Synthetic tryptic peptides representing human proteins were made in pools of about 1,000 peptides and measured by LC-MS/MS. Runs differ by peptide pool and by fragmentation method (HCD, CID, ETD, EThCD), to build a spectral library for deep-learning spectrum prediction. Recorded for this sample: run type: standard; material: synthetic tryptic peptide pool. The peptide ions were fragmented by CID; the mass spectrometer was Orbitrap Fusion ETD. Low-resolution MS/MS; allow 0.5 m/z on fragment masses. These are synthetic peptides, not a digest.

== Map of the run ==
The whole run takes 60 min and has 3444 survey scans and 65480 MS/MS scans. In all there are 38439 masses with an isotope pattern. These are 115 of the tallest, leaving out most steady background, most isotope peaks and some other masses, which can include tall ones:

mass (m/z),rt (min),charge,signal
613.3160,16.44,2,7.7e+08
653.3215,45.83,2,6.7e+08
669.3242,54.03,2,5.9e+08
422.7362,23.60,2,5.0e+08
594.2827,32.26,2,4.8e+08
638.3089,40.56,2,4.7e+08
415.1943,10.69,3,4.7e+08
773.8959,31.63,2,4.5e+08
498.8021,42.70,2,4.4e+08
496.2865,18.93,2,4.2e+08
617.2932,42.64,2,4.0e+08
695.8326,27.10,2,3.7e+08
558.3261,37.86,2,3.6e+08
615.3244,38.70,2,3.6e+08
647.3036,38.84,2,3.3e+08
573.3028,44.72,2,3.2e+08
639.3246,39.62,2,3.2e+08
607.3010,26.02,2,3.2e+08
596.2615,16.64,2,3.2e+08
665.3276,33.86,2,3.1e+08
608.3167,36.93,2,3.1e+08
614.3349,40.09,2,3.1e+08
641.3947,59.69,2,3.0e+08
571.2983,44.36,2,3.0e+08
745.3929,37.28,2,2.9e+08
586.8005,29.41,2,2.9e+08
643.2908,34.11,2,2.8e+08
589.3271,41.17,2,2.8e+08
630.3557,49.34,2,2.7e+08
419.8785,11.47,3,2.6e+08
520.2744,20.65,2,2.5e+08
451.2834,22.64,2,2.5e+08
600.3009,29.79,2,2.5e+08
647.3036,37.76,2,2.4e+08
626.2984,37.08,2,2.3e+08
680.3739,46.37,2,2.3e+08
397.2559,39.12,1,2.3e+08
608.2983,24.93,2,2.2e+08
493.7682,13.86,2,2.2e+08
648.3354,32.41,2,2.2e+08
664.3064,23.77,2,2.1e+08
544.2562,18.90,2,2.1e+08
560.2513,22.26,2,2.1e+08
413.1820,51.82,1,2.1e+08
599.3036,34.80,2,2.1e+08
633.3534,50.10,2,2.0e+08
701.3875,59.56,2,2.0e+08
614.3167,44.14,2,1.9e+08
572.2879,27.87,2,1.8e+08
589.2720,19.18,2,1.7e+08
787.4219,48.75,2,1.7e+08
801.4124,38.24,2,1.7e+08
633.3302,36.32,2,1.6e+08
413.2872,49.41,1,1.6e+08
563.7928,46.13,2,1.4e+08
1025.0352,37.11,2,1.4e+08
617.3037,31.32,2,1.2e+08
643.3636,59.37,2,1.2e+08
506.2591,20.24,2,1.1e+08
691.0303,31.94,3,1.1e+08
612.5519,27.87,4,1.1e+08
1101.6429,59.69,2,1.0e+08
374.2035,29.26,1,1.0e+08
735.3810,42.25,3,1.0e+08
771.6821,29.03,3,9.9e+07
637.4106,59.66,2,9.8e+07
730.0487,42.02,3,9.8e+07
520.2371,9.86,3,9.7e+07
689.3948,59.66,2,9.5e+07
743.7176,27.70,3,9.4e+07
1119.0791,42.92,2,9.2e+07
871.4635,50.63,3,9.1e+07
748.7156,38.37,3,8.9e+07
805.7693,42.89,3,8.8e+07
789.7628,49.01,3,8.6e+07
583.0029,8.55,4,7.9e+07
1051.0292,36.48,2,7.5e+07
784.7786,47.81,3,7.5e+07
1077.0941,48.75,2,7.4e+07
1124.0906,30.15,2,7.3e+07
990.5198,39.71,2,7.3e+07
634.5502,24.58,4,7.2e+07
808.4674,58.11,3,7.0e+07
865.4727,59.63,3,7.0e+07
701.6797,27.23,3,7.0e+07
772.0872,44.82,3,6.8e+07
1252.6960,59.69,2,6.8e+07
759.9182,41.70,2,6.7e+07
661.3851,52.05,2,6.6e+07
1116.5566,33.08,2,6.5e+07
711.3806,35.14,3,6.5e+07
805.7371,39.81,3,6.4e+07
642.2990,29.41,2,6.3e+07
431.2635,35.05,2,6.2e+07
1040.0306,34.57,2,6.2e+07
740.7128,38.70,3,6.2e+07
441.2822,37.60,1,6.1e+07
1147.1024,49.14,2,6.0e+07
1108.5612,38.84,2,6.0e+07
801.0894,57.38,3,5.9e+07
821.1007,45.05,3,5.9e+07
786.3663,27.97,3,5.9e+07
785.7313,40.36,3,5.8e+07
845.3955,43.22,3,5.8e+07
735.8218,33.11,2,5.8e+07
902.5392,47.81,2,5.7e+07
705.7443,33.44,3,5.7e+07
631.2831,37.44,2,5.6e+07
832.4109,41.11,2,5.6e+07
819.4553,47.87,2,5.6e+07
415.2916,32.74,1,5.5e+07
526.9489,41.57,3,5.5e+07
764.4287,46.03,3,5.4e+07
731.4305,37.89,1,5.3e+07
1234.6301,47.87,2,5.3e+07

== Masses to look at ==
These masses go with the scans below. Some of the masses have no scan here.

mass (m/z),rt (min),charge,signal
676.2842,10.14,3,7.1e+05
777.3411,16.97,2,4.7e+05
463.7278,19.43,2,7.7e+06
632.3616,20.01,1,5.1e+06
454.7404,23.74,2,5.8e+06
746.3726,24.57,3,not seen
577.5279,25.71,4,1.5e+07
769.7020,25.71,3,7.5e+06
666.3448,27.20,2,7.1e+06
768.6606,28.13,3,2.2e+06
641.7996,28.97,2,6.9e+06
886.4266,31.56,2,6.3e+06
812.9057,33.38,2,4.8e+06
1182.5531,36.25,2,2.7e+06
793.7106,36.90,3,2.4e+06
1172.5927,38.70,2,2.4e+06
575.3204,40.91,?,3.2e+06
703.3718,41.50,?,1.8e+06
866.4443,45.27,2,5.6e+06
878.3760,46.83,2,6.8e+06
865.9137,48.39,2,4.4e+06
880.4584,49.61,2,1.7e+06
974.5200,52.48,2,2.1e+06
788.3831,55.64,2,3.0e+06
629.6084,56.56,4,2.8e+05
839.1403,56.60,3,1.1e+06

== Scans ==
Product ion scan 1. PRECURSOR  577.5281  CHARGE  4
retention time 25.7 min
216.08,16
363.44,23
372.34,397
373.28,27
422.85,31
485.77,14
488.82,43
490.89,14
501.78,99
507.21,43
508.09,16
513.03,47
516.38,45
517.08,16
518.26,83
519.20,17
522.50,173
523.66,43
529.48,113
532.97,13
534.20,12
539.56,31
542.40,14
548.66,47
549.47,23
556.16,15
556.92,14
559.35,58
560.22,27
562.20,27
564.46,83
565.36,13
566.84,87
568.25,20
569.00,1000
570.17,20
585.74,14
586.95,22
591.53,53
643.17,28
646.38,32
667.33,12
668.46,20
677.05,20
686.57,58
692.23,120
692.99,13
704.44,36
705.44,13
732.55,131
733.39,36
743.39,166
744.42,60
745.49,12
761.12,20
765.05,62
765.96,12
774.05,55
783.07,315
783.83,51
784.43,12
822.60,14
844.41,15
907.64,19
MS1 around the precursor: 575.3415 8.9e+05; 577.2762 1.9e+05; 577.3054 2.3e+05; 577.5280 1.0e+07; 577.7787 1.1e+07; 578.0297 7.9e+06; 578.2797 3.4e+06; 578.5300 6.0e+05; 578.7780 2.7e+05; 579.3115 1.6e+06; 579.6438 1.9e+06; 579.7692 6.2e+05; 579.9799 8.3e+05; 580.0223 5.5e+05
Proposed peptides:
1. SKFIIDDHTDYQTPQGENAK (confidence 99%)
Explained peaks: 372.34 is y7++, 783.07 is b13++, 522.50 is b13+++, 743.39 is y7, 732.55 is b12++, 529.48 is b9++ or y14-H2O+++, 518.26 is y5, 744.42 is y7 isotope, 704.44 is b6, 646.38 is y6, 422.85 is y8++, 586.95 is b10++, 668.46 is b11++, 519.20 is y5 isotope, 705.44 is b6 isotope

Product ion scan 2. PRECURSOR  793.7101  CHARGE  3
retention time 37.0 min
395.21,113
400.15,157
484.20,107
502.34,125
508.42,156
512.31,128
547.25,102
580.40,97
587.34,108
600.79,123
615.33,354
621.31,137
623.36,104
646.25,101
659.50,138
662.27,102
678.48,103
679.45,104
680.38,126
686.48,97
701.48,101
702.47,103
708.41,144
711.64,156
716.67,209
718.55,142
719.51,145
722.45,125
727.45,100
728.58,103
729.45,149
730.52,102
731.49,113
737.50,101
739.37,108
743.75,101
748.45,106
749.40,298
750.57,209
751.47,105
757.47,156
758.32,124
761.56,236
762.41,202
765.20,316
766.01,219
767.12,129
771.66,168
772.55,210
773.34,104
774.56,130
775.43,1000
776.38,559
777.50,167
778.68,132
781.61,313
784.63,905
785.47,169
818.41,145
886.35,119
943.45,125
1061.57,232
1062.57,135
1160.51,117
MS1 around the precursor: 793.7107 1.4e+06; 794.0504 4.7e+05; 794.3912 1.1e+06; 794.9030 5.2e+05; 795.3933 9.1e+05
Proposed peptides:
1. HGSQNNTFGFQVGSVVQFHC(cam)K at M+1 (confidence 90%)
Explained peaks: 1061.57 is y9, 719.51 is y5, 818.41 is y6, 718.55 is y12++, 659.50 is b12++, 621.31 is b6-NH3, 1062.57 is y9 isotope, 943.45 is b9, 886.35 is b8, 1160.51 is y10, 731.49 is b14++, 739.37 is b7

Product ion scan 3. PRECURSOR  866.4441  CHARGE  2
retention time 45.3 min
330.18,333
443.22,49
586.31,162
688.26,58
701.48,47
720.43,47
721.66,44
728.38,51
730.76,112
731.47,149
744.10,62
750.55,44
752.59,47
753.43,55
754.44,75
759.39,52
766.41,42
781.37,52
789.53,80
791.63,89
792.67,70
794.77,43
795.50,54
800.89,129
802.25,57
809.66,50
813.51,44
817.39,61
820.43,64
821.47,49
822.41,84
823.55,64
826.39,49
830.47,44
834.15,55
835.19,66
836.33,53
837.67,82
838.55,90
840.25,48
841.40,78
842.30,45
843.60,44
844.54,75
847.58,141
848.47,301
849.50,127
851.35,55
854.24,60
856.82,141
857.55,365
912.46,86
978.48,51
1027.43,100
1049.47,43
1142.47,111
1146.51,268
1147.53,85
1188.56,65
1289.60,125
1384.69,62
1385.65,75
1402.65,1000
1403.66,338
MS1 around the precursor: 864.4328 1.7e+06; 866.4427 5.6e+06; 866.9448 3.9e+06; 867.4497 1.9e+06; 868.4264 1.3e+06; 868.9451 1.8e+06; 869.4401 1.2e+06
Proposed peptides:
1. ITKNEPASADDFLPTL (confidence 99%)
Explained peaks: 1402.65 is b13, 857.55 is precursor-H2O++, 1403.66 is b13 isotope, 330.18 is y3, 1146.51 is y11, 586.31 is b5, 800.89 is b15++ or y15-H2O++, 1289.60 is b12, 1142.47 is b11, 1027.43 is b10, 912.46 is b9, 1147.53 is y11 isotope, 841.40 is b8, 754.44 is b7, 1385.65 is b13-NH3, 820.43 is y7, 1384.69 is b13-H2O, 759.39 is y14++, 978.48 is y9, 443.22 is y4, 842.30 is b8 isotope, 813.51 is a8, 1049.47 is y10

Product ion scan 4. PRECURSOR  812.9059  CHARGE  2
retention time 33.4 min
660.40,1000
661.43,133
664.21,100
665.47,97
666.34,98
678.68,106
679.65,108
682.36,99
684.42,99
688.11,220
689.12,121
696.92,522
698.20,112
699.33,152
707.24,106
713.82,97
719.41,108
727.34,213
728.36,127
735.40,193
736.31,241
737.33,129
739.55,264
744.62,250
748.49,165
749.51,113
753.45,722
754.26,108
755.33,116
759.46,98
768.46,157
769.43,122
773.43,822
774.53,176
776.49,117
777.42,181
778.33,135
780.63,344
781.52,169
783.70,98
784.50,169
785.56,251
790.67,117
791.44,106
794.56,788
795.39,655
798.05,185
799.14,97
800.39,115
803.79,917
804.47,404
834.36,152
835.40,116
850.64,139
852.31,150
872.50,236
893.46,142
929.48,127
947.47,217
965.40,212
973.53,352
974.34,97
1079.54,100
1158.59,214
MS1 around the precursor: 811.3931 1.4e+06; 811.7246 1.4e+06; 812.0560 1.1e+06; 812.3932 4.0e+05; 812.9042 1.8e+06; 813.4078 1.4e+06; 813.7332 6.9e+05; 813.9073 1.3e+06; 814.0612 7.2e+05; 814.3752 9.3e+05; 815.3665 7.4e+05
Proposed peptides:
1. YSTDGQTVLPLTSDK (confidence 90%)
Explained peaks: 660.40 is y6, 803.79 is precursor-H2O++, 773.43 is y7, 973.53 is y9, 736.31 is b7-NH3, 872.50 is y8, 947.47 is b9-H2O, 1158.59 is y11, 965.40 is b9, 774.53 is y7 isotope, 834.36 is b8-H2O, 852.31 is b8, 661.43 is y6 isotope, 737.33 is b7-NH3 isotope, 974.34 is y9 isotope

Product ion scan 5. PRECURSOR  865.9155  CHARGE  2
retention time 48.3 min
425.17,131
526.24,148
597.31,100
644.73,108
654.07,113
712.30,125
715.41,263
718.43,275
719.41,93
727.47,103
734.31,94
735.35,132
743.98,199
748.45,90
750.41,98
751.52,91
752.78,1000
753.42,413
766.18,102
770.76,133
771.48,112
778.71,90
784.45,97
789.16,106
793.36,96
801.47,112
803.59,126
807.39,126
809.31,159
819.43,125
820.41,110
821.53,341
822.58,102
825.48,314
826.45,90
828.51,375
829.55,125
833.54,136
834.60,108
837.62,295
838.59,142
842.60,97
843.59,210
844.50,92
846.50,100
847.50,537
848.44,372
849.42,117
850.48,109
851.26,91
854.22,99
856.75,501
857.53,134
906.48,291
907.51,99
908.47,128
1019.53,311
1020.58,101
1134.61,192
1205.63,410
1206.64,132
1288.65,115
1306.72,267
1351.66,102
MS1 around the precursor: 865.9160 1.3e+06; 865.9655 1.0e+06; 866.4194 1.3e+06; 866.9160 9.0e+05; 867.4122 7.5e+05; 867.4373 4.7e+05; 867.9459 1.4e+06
Proposed peptides:
1. LLPC(cam)HWVLDATFSDG (confidence 99%)
Explained peaks: 752.78 is y13++, 856.75 is precursor-H2O++, 1205.63 is b10, 828.51 is b14++, 825.48 is y8, 1019.53 is b8, 906.48 is b7, 1306.72 is b11, 1134.61 is b9, 526.24 is y5, 1206.64 is b10 isotope, 425.17 is y4, 807.39 is b6, 712.30 is y7, 1288.65 is b11-H2O, 1020.58 is b8 isotope, 597.31 is y6, 907.51 is b7 isotope, 826.45 is y8 isotope

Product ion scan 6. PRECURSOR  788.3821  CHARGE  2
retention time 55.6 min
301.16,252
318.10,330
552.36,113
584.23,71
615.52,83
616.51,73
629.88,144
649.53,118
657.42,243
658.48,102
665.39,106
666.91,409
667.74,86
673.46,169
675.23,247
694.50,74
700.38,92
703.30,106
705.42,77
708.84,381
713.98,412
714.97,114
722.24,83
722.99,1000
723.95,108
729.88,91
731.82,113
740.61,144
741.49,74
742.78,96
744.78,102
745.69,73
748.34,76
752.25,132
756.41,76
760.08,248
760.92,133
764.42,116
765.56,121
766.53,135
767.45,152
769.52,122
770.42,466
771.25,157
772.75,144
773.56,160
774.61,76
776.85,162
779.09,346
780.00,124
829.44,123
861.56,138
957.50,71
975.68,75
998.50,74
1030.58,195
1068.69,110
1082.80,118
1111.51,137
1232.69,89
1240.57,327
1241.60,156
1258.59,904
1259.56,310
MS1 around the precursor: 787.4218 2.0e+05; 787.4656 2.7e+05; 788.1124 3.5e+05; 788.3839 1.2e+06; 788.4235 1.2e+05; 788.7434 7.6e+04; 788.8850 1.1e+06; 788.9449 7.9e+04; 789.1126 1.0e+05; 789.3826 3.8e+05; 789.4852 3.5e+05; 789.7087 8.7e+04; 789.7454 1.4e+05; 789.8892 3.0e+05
Proposed peptides:
1. EDVFQQNHLFWL (confidence 99%)
Explained peaks: 722.99 is b11++, 1258.59 is b10, 779.09 is precursor-H2O++, 318.10 is y2, 1240.57 is b10-H2O, 1259.56 is b10 isotope, 861.56 is b7, 1111.51 is b9, 829.44 is y6, 1232.69 is y9, 998.50 is b8, 957.50 is y7

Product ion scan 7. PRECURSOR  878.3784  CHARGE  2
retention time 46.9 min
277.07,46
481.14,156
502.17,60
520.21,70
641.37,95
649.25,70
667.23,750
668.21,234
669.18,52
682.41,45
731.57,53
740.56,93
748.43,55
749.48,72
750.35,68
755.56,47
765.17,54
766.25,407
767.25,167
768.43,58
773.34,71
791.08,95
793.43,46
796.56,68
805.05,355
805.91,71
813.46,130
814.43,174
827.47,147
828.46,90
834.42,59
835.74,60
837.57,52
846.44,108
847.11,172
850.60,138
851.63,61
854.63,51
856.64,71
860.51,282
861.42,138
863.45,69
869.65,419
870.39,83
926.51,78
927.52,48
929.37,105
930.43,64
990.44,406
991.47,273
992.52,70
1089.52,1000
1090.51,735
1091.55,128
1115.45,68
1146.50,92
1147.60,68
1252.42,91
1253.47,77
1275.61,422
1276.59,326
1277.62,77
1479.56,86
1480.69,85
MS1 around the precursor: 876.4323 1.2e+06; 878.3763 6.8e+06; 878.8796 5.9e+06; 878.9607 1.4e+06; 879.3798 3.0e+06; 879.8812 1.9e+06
Proposed peptides:
1. WAFVHWYVGEGM(ox)EE (confidence 99%)
Explained peaks: 1089.52 is b8, 667.23 is y6, 1090.51 is b8 isotope, 1275.61 is b10, 869.65 is precursor-H2O++, 766.25 is y7, 990.44 is b7, 805.05 is b13++, 1276.59 is b10 isotope, 991.47 is b7 isotope, 668.21 is y6 isotope, 767.25 is y7 isotope, 481.14 is y4, 827.47 is b6, 929.37 is y8, 641.37 is b5, 740.56 is b12++, 1146.50 is b9, 1252.42 is y10, 828.46 is b6 isotope, 1479.56 is b12, 1480.69 is b12 isotope, 1253.47 is y10 isotope, 649.25 is y6-H2O, 1147.60 is b9 isotope, 1115.45 is y9, 930.43 is y8 isotope, 277.07 is y2

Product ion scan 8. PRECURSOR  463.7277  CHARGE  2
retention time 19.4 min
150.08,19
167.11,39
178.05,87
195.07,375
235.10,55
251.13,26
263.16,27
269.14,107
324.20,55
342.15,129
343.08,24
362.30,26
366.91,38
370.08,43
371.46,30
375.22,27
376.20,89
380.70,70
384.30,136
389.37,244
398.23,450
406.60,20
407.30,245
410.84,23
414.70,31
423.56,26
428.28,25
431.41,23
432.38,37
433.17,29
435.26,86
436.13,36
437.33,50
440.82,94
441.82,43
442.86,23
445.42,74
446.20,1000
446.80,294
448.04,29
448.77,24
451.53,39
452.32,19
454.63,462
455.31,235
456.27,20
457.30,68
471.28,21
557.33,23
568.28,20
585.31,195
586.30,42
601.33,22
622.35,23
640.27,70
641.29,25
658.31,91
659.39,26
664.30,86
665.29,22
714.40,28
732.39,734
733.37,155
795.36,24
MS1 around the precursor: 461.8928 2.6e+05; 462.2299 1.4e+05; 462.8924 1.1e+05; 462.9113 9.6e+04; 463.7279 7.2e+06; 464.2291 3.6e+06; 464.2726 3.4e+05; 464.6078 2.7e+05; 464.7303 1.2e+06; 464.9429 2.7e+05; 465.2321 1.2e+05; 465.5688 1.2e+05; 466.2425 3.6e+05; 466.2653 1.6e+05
Proposed peptides:
1. GHFNTTHL (confidence 99%)
Explained peaks: 732.39 is y6, 454.63 is precursor-H2O++, 398.23 is b7++, 195.07 is b2, 585.31 is y5, 733.37 is y6 isotope, 342.15 is b3, 269.14 is y2, 658.31 is b6, 178.05 is b2-NH3, 435.26 is y7++, 640.27 is b6-H2O, 324.20 is b3-H2O, 586.30 is y5 isotope, 167.11 is a2, 714.40 is y6-H2O, 659.39 is b6 isotope, 251.13 is y2-H2O, 795.36 is b7, 557.33 is b5, 471.28 is y4, 568.28 is y5-NH3

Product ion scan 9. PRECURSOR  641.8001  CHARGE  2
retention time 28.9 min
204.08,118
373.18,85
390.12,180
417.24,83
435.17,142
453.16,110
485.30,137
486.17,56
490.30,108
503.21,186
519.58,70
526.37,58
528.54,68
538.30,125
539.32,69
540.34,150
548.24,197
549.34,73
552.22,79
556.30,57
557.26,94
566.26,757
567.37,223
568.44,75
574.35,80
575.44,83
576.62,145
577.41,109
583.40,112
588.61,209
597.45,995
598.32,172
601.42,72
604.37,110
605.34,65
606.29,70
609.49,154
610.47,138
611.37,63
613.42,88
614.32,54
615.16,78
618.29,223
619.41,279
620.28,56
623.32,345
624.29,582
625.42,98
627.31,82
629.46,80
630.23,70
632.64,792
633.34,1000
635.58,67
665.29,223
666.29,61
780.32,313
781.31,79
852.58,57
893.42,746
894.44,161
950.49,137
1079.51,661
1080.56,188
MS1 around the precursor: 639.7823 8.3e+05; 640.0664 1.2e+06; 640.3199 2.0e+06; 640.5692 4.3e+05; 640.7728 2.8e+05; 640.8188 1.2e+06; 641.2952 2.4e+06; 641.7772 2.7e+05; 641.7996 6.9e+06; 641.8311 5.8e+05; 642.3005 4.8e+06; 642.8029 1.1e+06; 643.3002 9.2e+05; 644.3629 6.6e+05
Proposed peptides:
1. VHAEDLDLGENA (confidence 99%)
Explained peaks: 597.45 is b11++, 632.64 is precursor-H2O++, 893.42 is b8, 1079.51 is b10, 780.32 is b7, 618.29 is y6, 665.29 is b6, 1080.56 is b10 isotope, 503.21 is y5, 390.12 is y4, 894.44 is b8 isotope, 540.34 is b10++, 950.49 is b9, 485.30 is y5-H2O, 204.08 is y2, 583.40 is y11-H2O++, 373.18 is y4-NH3, 552.22 is b5, 781.31 is b7 isotope, 666.29 is b6 isotope

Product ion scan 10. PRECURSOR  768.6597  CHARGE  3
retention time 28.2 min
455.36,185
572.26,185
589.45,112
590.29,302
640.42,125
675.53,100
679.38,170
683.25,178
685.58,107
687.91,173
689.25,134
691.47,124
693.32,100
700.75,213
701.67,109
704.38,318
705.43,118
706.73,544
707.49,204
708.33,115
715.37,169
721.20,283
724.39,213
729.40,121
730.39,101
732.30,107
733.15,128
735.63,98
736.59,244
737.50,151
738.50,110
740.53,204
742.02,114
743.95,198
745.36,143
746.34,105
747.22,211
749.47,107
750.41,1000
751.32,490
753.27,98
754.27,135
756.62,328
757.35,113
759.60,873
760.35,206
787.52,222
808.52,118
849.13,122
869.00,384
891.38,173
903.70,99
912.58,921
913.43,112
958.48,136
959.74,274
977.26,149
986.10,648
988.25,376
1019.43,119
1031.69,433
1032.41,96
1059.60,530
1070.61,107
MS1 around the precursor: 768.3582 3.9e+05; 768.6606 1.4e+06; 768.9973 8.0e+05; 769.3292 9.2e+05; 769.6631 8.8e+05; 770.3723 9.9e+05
Proposed peptides:
1. GEFFSYSDHSQQDSVQEGEK (confidence 99%)
Explained peaks: 912.58 is y16++, 986.10 is y17++, 1059.60 is y18++, 869.00 is y15++, 590.29 is y5, 787.52 is y14++, 891.38 is y8, 689.25 is y6, 1019.43 is y9, 808.52 is b14++, 1070.61 is b9 or b19-H2O++

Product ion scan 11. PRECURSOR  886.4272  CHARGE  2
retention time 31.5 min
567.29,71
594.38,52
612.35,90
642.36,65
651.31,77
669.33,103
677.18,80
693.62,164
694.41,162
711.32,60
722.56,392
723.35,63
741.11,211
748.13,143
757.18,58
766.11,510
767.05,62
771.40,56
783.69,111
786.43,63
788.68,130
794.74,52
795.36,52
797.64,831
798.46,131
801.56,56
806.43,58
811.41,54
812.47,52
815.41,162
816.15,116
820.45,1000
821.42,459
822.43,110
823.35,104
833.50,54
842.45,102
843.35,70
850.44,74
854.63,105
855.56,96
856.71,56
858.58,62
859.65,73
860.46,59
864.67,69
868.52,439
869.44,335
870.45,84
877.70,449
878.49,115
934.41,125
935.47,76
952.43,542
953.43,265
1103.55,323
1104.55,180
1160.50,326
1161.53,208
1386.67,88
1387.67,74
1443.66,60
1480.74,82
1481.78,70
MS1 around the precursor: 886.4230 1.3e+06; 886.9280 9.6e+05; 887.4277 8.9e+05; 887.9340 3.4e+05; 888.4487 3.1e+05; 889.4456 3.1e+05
Proposed peptides:
1. AAVSGPEGPGEPRQFIC(cam) (confidence 99%)
Explained peaks: 820.45 is y6, 797.64 is b16++, 952.43 is b11, 766.11 is y14++, 821.42 is y6 isotope, 877.70 is precursor-H2O++, 722.56 is y13++, 1160.50 is y10, 1103.55 is y9, 953.43 is b11 isotope, 741.11 is b15++, 1161.53 is y10 isotope, 1104.55 is y9 isotope, 815.41 is y15++, 934.41 is b11-H2O, 669.33 is b8, 612.35 is b7, 1386.67 is y12, 1480.74 is b15, 651.31 is b8-H2O, 935.47 is b11-H2O isotope, 1387.67 is y12 isotope, 567.29 is y4, 1481.78 is b15 isotope, 723.35 is y5, 1443.66 is y13, 795.36 is a10, 594.38 is b7-H2O

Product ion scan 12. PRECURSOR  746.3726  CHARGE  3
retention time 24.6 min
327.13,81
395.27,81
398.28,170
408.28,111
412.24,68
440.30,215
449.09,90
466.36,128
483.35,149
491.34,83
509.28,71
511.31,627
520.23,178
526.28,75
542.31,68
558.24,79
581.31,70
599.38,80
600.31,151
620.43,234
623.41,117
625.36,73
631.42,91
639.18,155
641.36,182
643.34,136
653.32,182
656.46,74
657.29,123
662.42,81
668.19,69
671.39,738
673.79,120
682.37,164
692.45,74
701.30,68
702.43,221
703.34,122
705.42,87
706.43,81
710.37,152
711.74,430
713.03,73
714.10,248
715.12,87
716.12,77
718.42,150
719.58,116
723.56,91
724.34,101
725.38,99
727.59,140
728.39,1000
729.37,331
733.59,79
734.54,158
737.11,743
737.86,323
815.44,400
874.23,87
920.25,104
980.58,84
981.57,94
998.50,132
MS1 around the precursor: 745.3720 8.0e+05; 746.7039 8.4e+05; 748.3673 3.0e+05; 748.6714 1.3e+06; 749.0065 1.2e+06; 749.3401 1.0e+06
Proposed peptides:
1. MSHAVTIEEPQAQPQVSQTR (confidence 90%)
Explained peaks: 711.74 is b13++, 815.44 is y7, 620.43 is y11++, 718.42 is y6, 998.50 is b9, 981.57 is b18++, 874.23 is b16++, 491.34 is y4, 599.38 is a6, 526.28 is b5, 701.30 is y6-NH3

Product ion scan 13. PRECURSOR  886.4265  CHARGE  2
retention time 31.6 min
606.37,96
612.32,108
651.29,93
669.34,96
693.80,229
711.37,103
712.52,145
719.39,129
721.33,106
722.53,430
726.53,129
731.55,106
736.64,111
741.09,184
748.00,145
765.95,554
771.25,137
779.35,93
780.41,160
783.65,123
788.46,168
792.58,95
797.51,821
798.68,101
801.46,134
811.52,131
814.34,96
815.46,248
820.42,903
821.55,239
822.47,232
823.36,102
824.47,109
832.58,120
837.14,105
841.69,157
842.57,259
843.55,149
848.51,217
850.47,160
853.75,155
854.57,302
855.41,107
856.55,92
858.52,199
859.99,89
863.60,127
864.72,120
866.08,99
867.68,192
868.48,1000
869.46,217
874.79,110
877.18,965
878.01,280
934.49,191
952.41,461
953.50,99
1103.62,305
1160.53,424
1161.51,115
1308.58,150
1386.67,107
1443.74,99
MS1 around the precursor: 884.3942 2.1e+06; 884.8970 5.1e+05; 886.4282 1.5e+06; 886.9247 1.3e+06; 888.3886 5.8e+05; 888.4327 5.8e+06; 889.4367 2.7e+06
Same precursor as scan 11 and at about the same time. Shared peaks include scan 11's y6, y9, y10, y12, y13, y13++, y14++ and y15++.
Proposed peptides:
1. AAVSGPEGPGEPRQFIC(cam) (confidence 99%)
Explained peaks: 877.18 is precursor-H2O++, 820.42 is y6, 797.51 is b16++, 765.95 is y14++, 952.41 is b11, 722.53 is y13++, 1160.53 is y10, 1103.62 is y9, 815.46 is y15++, 821.55 is y6 isotope, 693.80 is y12++, 934.49 is b11-H2O, 1161.51 is y10 isotope, 612.32 is b7, 1386.67 is y12, 953.50 is b11 isotope, 1443.74 is y13, 669.34 is b8, 651.29 is b8-H2O

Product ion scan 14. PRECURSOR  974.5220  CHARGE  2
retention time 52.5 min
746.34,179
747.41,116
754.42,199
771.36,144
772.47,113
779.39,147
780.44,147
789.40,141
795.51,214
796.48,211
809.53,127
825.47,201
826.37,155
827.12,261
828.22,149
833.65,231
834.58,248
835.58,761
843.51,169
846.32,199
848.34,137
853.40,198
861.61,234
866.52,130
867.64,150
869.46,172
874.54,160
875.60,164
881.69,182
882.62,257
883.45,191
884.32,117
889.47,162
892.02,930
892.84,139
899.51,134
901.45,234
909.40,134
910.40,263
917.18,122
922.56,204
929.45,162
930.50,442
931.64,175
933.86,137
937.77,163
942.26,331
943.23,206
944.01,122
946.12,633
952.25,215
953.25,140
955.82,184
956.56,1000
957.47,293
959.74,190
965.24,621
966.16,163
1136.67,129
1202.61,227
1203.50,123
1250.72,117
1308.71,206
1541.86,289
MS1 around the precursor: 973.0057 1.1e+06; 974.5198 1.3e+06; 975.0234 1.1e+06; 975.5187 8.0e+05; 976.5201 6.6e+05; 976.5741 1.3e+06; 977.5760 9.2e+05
Proposed peptides:
1. NQLGLNPQSHLPELQLF (confidence 99%)
Explained peaks: 892.02 is b16++, 835.58 is b15++, 965.24 is precursor-H2O++, 1541.86 is b14, 1202.61 is b11, 1308.71 is y11, 746.34 is y6, 848.34 is b8-NH3, 1203.50 is b11 isotope

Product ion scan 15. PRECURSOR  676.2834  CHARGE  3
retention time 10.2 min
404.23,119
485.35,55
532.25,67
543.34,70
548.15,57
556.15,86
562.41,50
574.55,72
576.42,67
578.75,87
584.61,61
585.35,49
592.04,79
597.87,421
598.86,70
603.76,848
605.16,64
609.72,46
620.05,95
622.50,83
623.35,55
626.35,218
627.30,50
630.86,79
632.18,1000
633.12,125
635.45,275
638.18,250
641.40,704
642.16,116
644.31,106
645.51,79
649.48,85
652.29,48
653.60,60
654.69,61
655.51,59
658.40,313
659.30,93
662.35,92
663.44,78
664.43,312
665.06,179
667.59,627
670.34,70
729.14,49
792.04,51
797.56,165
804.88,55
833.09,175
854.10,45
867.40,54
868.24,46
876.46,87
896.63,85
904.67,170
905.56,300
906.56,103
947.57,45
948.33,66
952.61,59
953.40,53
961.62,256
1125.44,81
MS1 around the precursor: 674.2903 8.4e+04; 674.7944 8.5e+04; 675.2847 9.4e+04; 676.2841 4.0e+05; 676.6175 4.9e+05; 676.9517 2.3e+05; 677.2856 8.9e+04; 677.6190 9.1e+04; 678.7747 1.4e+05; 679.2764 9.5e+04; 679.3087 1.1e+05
Proposed peptides:
1. DTSDKDGNHDNQEHASGIS (confidence 99%)
Explained peaks: 603.76 is b17+++, 641.40 is b18+++, 597.87 is y11++, 664.43 is b12++, 961.62 is b18++, 638.18 is y18+++, 833.09 is b15++ or b8, 904.67 is b17++, 797.56 is b14++, 644.31 is b6-H2O, 662.35 is b6, 876.46 is b16++, 543.34 is b10++, 804.88 is y15++

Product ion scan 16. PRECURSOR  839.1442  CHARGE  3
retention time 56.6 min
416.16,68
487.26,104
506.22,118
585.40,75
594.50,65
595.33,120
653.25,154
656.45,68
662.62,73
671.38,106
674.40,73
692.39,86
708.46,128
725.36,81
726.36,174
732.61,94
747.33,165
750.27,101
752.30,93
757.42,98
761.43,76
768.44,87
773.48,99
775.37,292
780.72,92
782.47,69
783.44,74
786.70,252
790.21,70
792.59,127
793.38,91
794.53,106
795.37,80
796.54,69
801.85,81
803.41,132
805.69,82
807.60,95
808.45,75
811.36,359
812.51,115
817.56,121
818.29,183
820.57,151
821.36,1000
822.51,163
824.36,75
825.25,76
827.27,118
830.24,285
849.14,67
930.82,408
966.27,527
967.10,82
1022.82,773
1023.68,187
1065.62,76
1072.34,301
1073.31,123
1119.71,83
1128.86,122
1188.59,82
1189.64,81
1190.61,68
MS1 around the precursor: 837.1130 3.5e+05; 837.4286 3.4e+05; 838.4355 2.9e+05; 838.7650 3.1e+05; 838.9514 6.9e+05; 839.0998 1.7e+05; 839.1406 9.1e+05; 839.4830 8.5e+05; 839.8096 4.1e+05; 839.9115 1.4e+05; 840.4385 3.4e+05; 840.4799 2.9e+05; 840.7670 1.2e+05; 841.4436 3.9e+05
Proposed peptides:
1. SATLVLAYLM(ox)LYHHLTLVEAIK (confidence 90%)
Explained peaks: 1022.82 is y17++, 966.27 is y16++, 930.82 is y15++, 1072.34 is y18++, 786.70 is y20+++, 792.59 is y13++, 1128.86 is y19++ or b20++, 773.48 is y7, 1119.71 is b20-H2O++ or y19-H2O++, 585.40 is b6, 783.44 is y13-H2O++, 662.62 is y11++, 656.45 is b7, 849.14 is y14++

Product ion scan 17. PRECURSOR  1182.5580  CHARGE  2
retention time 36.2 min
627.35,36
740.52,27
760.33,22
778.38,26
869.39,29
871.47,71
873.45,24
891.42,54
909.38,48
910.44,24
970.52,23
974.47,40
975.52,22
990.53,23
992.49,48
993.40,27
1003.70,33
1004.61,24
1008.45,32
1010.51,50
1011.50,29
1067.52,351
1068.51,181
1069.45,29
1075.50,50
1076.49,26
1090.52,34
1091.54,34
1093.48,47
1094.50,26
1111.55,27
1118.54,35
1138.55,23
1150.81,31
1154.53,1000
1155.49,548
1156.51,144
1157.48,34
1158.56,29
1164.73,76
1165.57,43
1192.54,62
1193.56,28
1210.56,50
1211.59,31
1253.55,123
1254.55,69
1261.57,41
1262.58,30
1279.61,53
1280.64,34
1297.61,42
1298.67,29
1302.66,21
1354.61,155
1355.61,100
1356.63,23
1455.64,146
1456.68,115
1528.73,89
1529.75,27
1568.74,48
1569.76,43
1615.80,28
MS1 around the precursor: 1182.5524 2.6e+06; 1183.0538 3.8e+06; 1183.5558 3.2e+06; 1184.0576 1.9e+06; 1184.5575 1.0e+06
Proposed peptides:
1. TELSSDYLTTVSPTSQC(cam)SM(ox)LK (confidence 90%)
Explained peaks: 1154.53 is y10, 1155.49 is y10 isotope, 1067.52 is y9, 1068.51 is y9 isotope, 1354.61 is y12, 1455.64 is y13, 1253.55 is y11, 1456.68 is y13 isotope, 1355.61 is y12 isotope, 1254.55 is y11 isotope, 1192.54 is b11-H2O, 891.42 is b8-H2O, 1279.61 is b12-H2O, 1210.56 is b11, 1010.51 is b9, 1568.74 is y14, 992.49 is b9-H2O, 909.38 is b8, 1093.48 is b10-H2O, 1569.76 is y14 isotope, 1297.61 is b12, 627.35 is y11++, 1280.64 is b12-H2O isotope, 1211.59 is b11 isotope, 1298.67 is b12 isotope, 1011.50 is b9 isotope, 869.39 is y7, 1193.56 is b11-H2O isotope, 993.40 is b9-H2O isotope, 1111.55 is b10, 1094.50 is b10-H2O isotope, 778.38 is b7-H2O, 910.44 is b8 isotope, 970.52 is y8

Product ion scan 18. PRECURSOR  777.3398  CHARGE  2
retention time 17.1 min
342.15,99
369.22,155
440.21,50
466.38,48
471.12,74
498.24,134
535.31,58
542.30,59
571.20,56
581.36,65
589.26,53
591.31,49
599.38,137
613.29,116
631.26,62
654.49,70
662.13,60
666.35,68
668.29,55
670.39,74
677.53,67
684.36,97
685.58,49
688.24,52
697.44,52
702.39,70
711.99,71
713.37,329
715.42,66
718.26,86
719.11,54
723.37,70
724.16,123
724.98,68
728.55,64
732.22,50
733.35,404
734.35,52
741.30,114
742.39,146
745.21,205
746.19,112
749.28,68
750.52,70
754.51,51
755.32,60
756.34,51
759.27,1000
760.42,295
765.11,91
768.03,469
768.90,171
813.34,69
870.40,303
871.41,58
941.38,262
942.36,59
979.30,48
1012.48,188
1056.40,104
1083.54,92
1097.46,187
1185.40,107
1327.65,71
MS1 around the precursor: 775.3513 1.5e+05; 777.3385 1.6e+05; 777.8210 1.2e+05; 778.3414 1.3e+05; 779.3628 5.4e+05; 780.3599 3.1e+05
Proposed peptides:
1. PEDEAAAGAEDEPPR (confidence 99%)
Explained peaks: 768.03 is precursor-H2O++, 870.40 is y8, 941.38 is y9 or b10, 1012.48 is y10, 369.22 is y3, 742.39 is y6, 498.24 is y4, 613.29 is b6 or y5, 741.30 is b8, 1185.40 is b12, 1056.40 is b11, 342.15 is b3, 684.36 is b7, 1083.54 is y11, 1327.65 is y13, 723.37 is b8-H2O, 813.34 is y7, 666.35 is b7-H2O, 871.41 is y8 isotope

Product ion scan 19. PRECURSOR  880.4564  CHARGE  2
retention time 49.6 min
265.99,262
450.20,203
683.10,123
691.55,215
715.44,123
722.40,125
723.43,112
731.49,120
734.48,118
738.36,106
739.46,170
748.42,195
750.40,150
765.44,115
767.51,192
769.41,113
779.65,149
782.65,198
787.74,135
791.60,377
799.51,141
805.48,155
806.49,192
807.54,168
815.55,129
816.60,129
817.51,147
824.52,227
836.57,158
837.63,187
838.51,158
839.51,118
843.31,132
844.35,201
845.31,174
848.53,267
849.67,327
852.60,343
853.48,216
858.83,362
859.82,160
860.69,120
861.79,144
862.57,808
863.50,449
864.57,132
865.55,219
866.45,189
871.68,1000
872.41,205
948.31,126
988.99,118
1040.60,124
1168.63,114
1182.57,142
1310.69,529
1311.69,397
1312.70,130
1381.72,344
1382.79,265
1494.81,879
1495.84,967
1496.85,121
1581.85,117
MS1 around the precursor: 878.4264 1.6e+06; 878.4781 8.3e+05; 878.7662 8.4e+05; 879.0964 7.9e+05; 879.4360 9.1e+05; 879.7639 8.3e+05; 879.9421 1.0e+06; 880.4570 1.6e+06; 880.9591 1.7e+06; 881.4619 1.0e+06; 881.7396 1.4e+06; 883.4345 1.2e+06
Proposed peptides:
1. YDISIQQLHLVALSC(cam) (confidence 99%)
Explained peaks: 871.68 is precursor-H2O++, 1495.84 is b13 isotope, 1494.81 is b13, 1310.69 is b11, 1311.69 is b11 isotope, 791.60 is b14++, 1381.72 is b12, 848.53 is b7, 1382.79 is b12 isotope, 265.99 is y2, 691.55 is b12++, 450.20 is y4, 1040.60 is y9, 1581.85 is b14, 1168.63 is y10

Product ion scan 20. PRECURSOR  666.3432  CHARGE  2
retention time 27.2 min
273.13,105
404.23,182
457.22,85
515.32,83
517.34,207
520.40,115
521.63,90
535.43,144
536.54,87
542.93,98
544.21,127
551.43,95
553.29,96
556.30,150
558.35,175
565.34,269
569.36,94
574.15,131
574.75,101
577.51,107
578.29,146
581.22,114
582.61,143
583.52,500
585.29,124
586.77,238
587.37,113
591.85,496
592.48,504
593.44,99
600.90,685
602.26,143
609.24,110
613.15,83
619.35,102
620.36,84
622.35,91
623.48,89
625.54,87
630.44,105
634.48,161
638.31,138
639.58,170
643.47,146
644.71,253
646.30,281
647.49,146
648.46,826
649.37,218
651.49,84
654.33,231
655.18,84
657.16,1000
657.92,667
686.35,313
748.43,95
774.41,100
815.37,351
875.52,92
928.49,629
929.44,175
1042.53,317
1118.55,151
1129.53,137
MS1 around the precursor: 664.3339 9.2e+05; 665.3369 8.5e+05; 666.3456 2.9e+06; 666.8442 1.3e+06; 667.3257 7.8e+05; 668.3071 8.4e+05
Proposed peptides:
1. VNKDTQELNSAL (confidence 99%)
Explained peaks: 657.16 is precursor-H2O++, 600.90 is b11++, 928.49 is b8, 815.37 is b7, 1042.53 is b9, 686.35 is b6, 646.30 is y6, 517.34 is y5, 404.23 is y4, 558.35 is b5, 929.44 is b8 isotope, 1118.55 is y10, 647.49 is y6 isotope, 1129.53 is b10, 774.41 is y7, 875.52 is y8, 457.22 is b4

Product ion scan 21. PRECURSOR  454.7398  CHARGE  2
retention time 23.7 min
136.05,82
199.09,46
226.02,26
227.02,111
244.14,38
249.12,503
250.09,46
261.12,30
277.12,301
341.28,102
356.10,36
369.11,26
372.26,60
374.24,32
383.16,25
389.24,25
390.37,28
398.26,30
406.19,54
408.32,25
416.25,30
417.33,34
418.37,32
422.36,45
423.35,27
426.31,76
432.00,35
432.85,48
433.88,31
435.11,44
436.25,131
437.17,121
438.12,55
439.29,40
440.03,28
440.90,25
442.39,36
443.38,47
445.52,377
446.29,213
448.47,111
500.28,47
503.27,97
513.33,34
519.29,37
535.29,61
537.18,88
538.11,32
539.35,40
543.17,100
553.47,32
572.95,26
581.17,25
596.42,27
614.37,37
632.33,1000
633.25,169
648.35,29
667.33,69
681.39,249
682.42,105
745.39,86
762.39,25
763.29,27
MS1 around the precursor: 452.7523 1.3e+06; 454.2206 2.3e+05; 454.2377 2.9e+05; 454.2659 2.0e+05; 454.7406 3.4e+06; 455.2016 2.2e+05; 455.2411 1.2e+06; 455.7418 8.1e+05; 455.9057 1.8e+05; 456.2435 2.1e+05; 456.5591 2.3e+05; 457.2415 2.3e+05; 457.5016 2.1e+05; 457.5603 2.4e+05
Proposed peptides:
1. YLEELNK (confidence 99%)
Explained peaks: 632.33 is y5, 249.12 is a2, 445.52 is precursor-H2O++, 277.12 is b2, 633.25 is y5 isotope, 503.27 is y4, 745.39 is y6, 535.29 is b4, 406.19 is b3, 244.14 is y2-NH3, 614.37 is y5-H2O, 374.24 is y3, 261.12 is y2, 648.35 is b5, 762.39 is b6

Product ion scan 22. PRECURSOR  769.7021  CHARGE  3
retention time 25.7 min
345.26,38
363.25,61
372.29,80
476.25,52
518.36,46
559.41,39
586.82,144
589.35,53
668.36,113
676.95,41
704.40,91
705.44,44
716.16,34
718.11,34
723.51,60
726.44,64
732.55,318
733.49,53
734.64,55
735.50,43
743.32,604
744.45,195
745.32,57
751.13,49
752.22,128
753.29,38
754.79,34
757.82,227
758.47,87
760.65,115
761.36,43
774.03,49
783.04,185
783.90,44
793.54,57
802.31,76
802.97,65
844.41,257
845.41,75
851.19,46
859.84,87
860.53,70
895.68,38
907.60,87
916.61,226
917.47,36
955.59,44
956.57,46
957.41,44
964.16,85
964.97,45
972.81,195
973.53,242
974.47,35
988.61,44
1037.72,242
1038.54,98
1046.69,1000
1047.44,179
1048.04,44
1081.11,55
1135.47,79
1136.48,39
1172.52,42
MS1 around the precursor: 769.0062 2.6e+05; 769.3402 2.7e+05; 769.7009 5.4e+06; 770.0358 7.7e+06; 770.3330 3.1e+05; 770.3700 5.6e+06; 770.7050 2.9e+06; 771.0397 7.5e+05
Same neutral mass as scan 1, at another charge and at about the same time. The peaks in common include scan 1's b6, b10++, b11++, b12++, b13++, y5, y7 and y7++.
Proposed peptides:
1. SKFIIDDHTDYQTPQGENAK (confidence 99%)
Explained peaks: 1046.69 is y18++, 743.32 is y7, 732.55 is b12++, 844.41 is y8, 1037.72 is y18-H2O++, 916.61 is y16++, 744.45 is y7 isotope, 972.81 is y17++, 783.04 is b13++, 586.82 is b10++, 668.36 is b11++, 704.40 is b6, 859.84 is y15++, 907.60 is y16-H2O++, 964.16 is y17-H2O++, 372.29 is y7++, 1135.47 is y10, 845.41 is y8 isotope, 363.25 is b3, 1081.11 is b19++, 589.35 is b5, 476.25 is b4, 518.36 is y5, 956.57 is b8, 705.44 is b6 isotope, 988.61 is b17++, 1172.52 is b10, 1136.48 is y10 isotope, 345.26 is b3-H2O

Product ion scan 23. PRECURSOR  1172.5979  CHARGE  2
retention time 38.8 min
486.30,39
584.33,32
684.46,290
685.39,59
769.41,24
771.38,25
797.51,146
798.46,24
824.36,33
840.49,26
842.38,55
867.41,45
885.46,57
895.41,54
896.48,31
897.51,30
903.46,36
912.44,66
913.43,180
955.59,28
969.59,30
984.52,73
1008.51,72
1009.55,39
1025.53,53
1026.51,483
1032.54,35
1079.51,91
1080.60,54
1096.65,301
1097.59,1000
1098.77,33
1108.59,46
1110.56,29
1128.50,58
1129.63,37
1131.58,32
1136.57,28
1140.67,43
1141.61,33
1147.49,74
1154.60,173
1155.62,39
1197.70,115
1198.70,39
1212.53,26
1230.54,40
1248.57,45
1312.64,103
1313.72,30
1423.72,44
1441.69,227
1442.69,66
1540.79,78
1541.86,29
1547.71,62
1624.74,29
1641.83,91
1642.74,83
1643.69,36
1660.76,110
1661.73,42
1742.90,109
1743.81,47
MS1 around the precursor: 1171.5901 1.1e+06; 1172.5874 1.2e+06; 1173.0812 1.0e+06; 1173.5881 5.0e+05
Proposed peptides:
1. SN(deam)GTQITTVEDTPSDIPTPTIR (confidence 85%)
2. SNGTQ(deam)ITTVEDTPSDIPTPTIR (confidence 5%)
Explained peaks, assuming the first: 1096.65 is y10, 684.46 is y6, 1441.69 is y13, 797.51 is y7, 1197.70 is y11, 1660.76 is b16, 1742.90 is y16, 1312.64 is y12, 1079.51 is y10-NH3, 1641.83 is y15, 1540.79 is y14, 1147.49 is b11, 912.44 is y8, 1442.69 is y13 isotope, 1547.71 is b15, 885.46 is b9-H2O, 895.41 is y8-NH3, 1080.60 is y10-NH3 isotope, 1743.81 is y16 isotope, 1248.57 is b12, 1423.72 is y13-H2O, 1661.73 is b16 isotope, 1230.54 is b12-H2O, 1198.70 is y11 isotope, 486.30 is y4, 903.46 is b9, 1032.54 is b10, 584.33 is b6-H2O, 896.48 is y8-NH3 isotope, 1313.72 is y12 isotope, 1541.86 is y14 isotope, 1624.74 is y15-NH3, 798.46 is y7 isotope

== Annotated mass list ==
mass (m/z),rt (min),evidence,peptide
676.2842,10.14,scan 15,DTSDKDGNHDNQEHASGIS
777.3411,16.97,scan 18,PEDEAAAGAEDEPPR
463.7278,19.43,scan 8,GHFNTTHL
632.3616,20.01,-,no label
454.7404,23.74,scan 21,YLEELNK
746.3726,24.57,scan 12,MSHAVTIEEPQAQPQVSQTR
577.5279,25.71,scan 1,SKFIIDDHTDYQTPQGENAK
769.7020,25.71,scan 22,SKFIIDDHTDYQTPQGENAK
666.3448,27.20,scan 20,VNKDTQELNSAL
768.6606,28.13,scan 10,GEFFSYSDHSQQDSVQEGEK
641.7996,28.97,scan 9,VHAEDLDLGENA
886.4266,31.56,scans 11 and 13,AAVSGPEGPGEPRQFIC(cam)
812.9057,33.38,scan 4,YSTDGQTVLPLTSDK
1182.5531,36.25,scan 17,TELSSDYLTTVSPTSQC(cam)SM(ox)LK
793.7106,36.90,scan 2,HGSQNNTFGFQVGSVVQFHC(cam)K at M+1
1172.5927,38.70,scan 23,SN(deam)GTQITTVEDTPSDIPTPTIR
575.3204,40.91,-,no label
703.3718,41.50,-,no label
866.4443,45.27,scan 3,ITKNEPASADDFLPTL
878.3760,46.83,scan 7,WAFVHWYVGEGM(ox)EE
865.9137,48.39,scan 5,LLPC(cam)HWVLDATFSDG
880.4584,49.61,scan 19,YDISIQQLHLVALSC(cam)
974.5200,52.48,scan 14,NQLGLNPQSHLPELQLF
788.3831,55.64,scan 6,EDVFQQNHLFWL
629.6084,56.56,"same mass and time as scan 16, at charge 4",SATLVLAYLM(ox)LYHHLTLVEAIK
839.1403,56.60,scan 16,SATLVLAYLM(ox)LYHHLTLVEAIK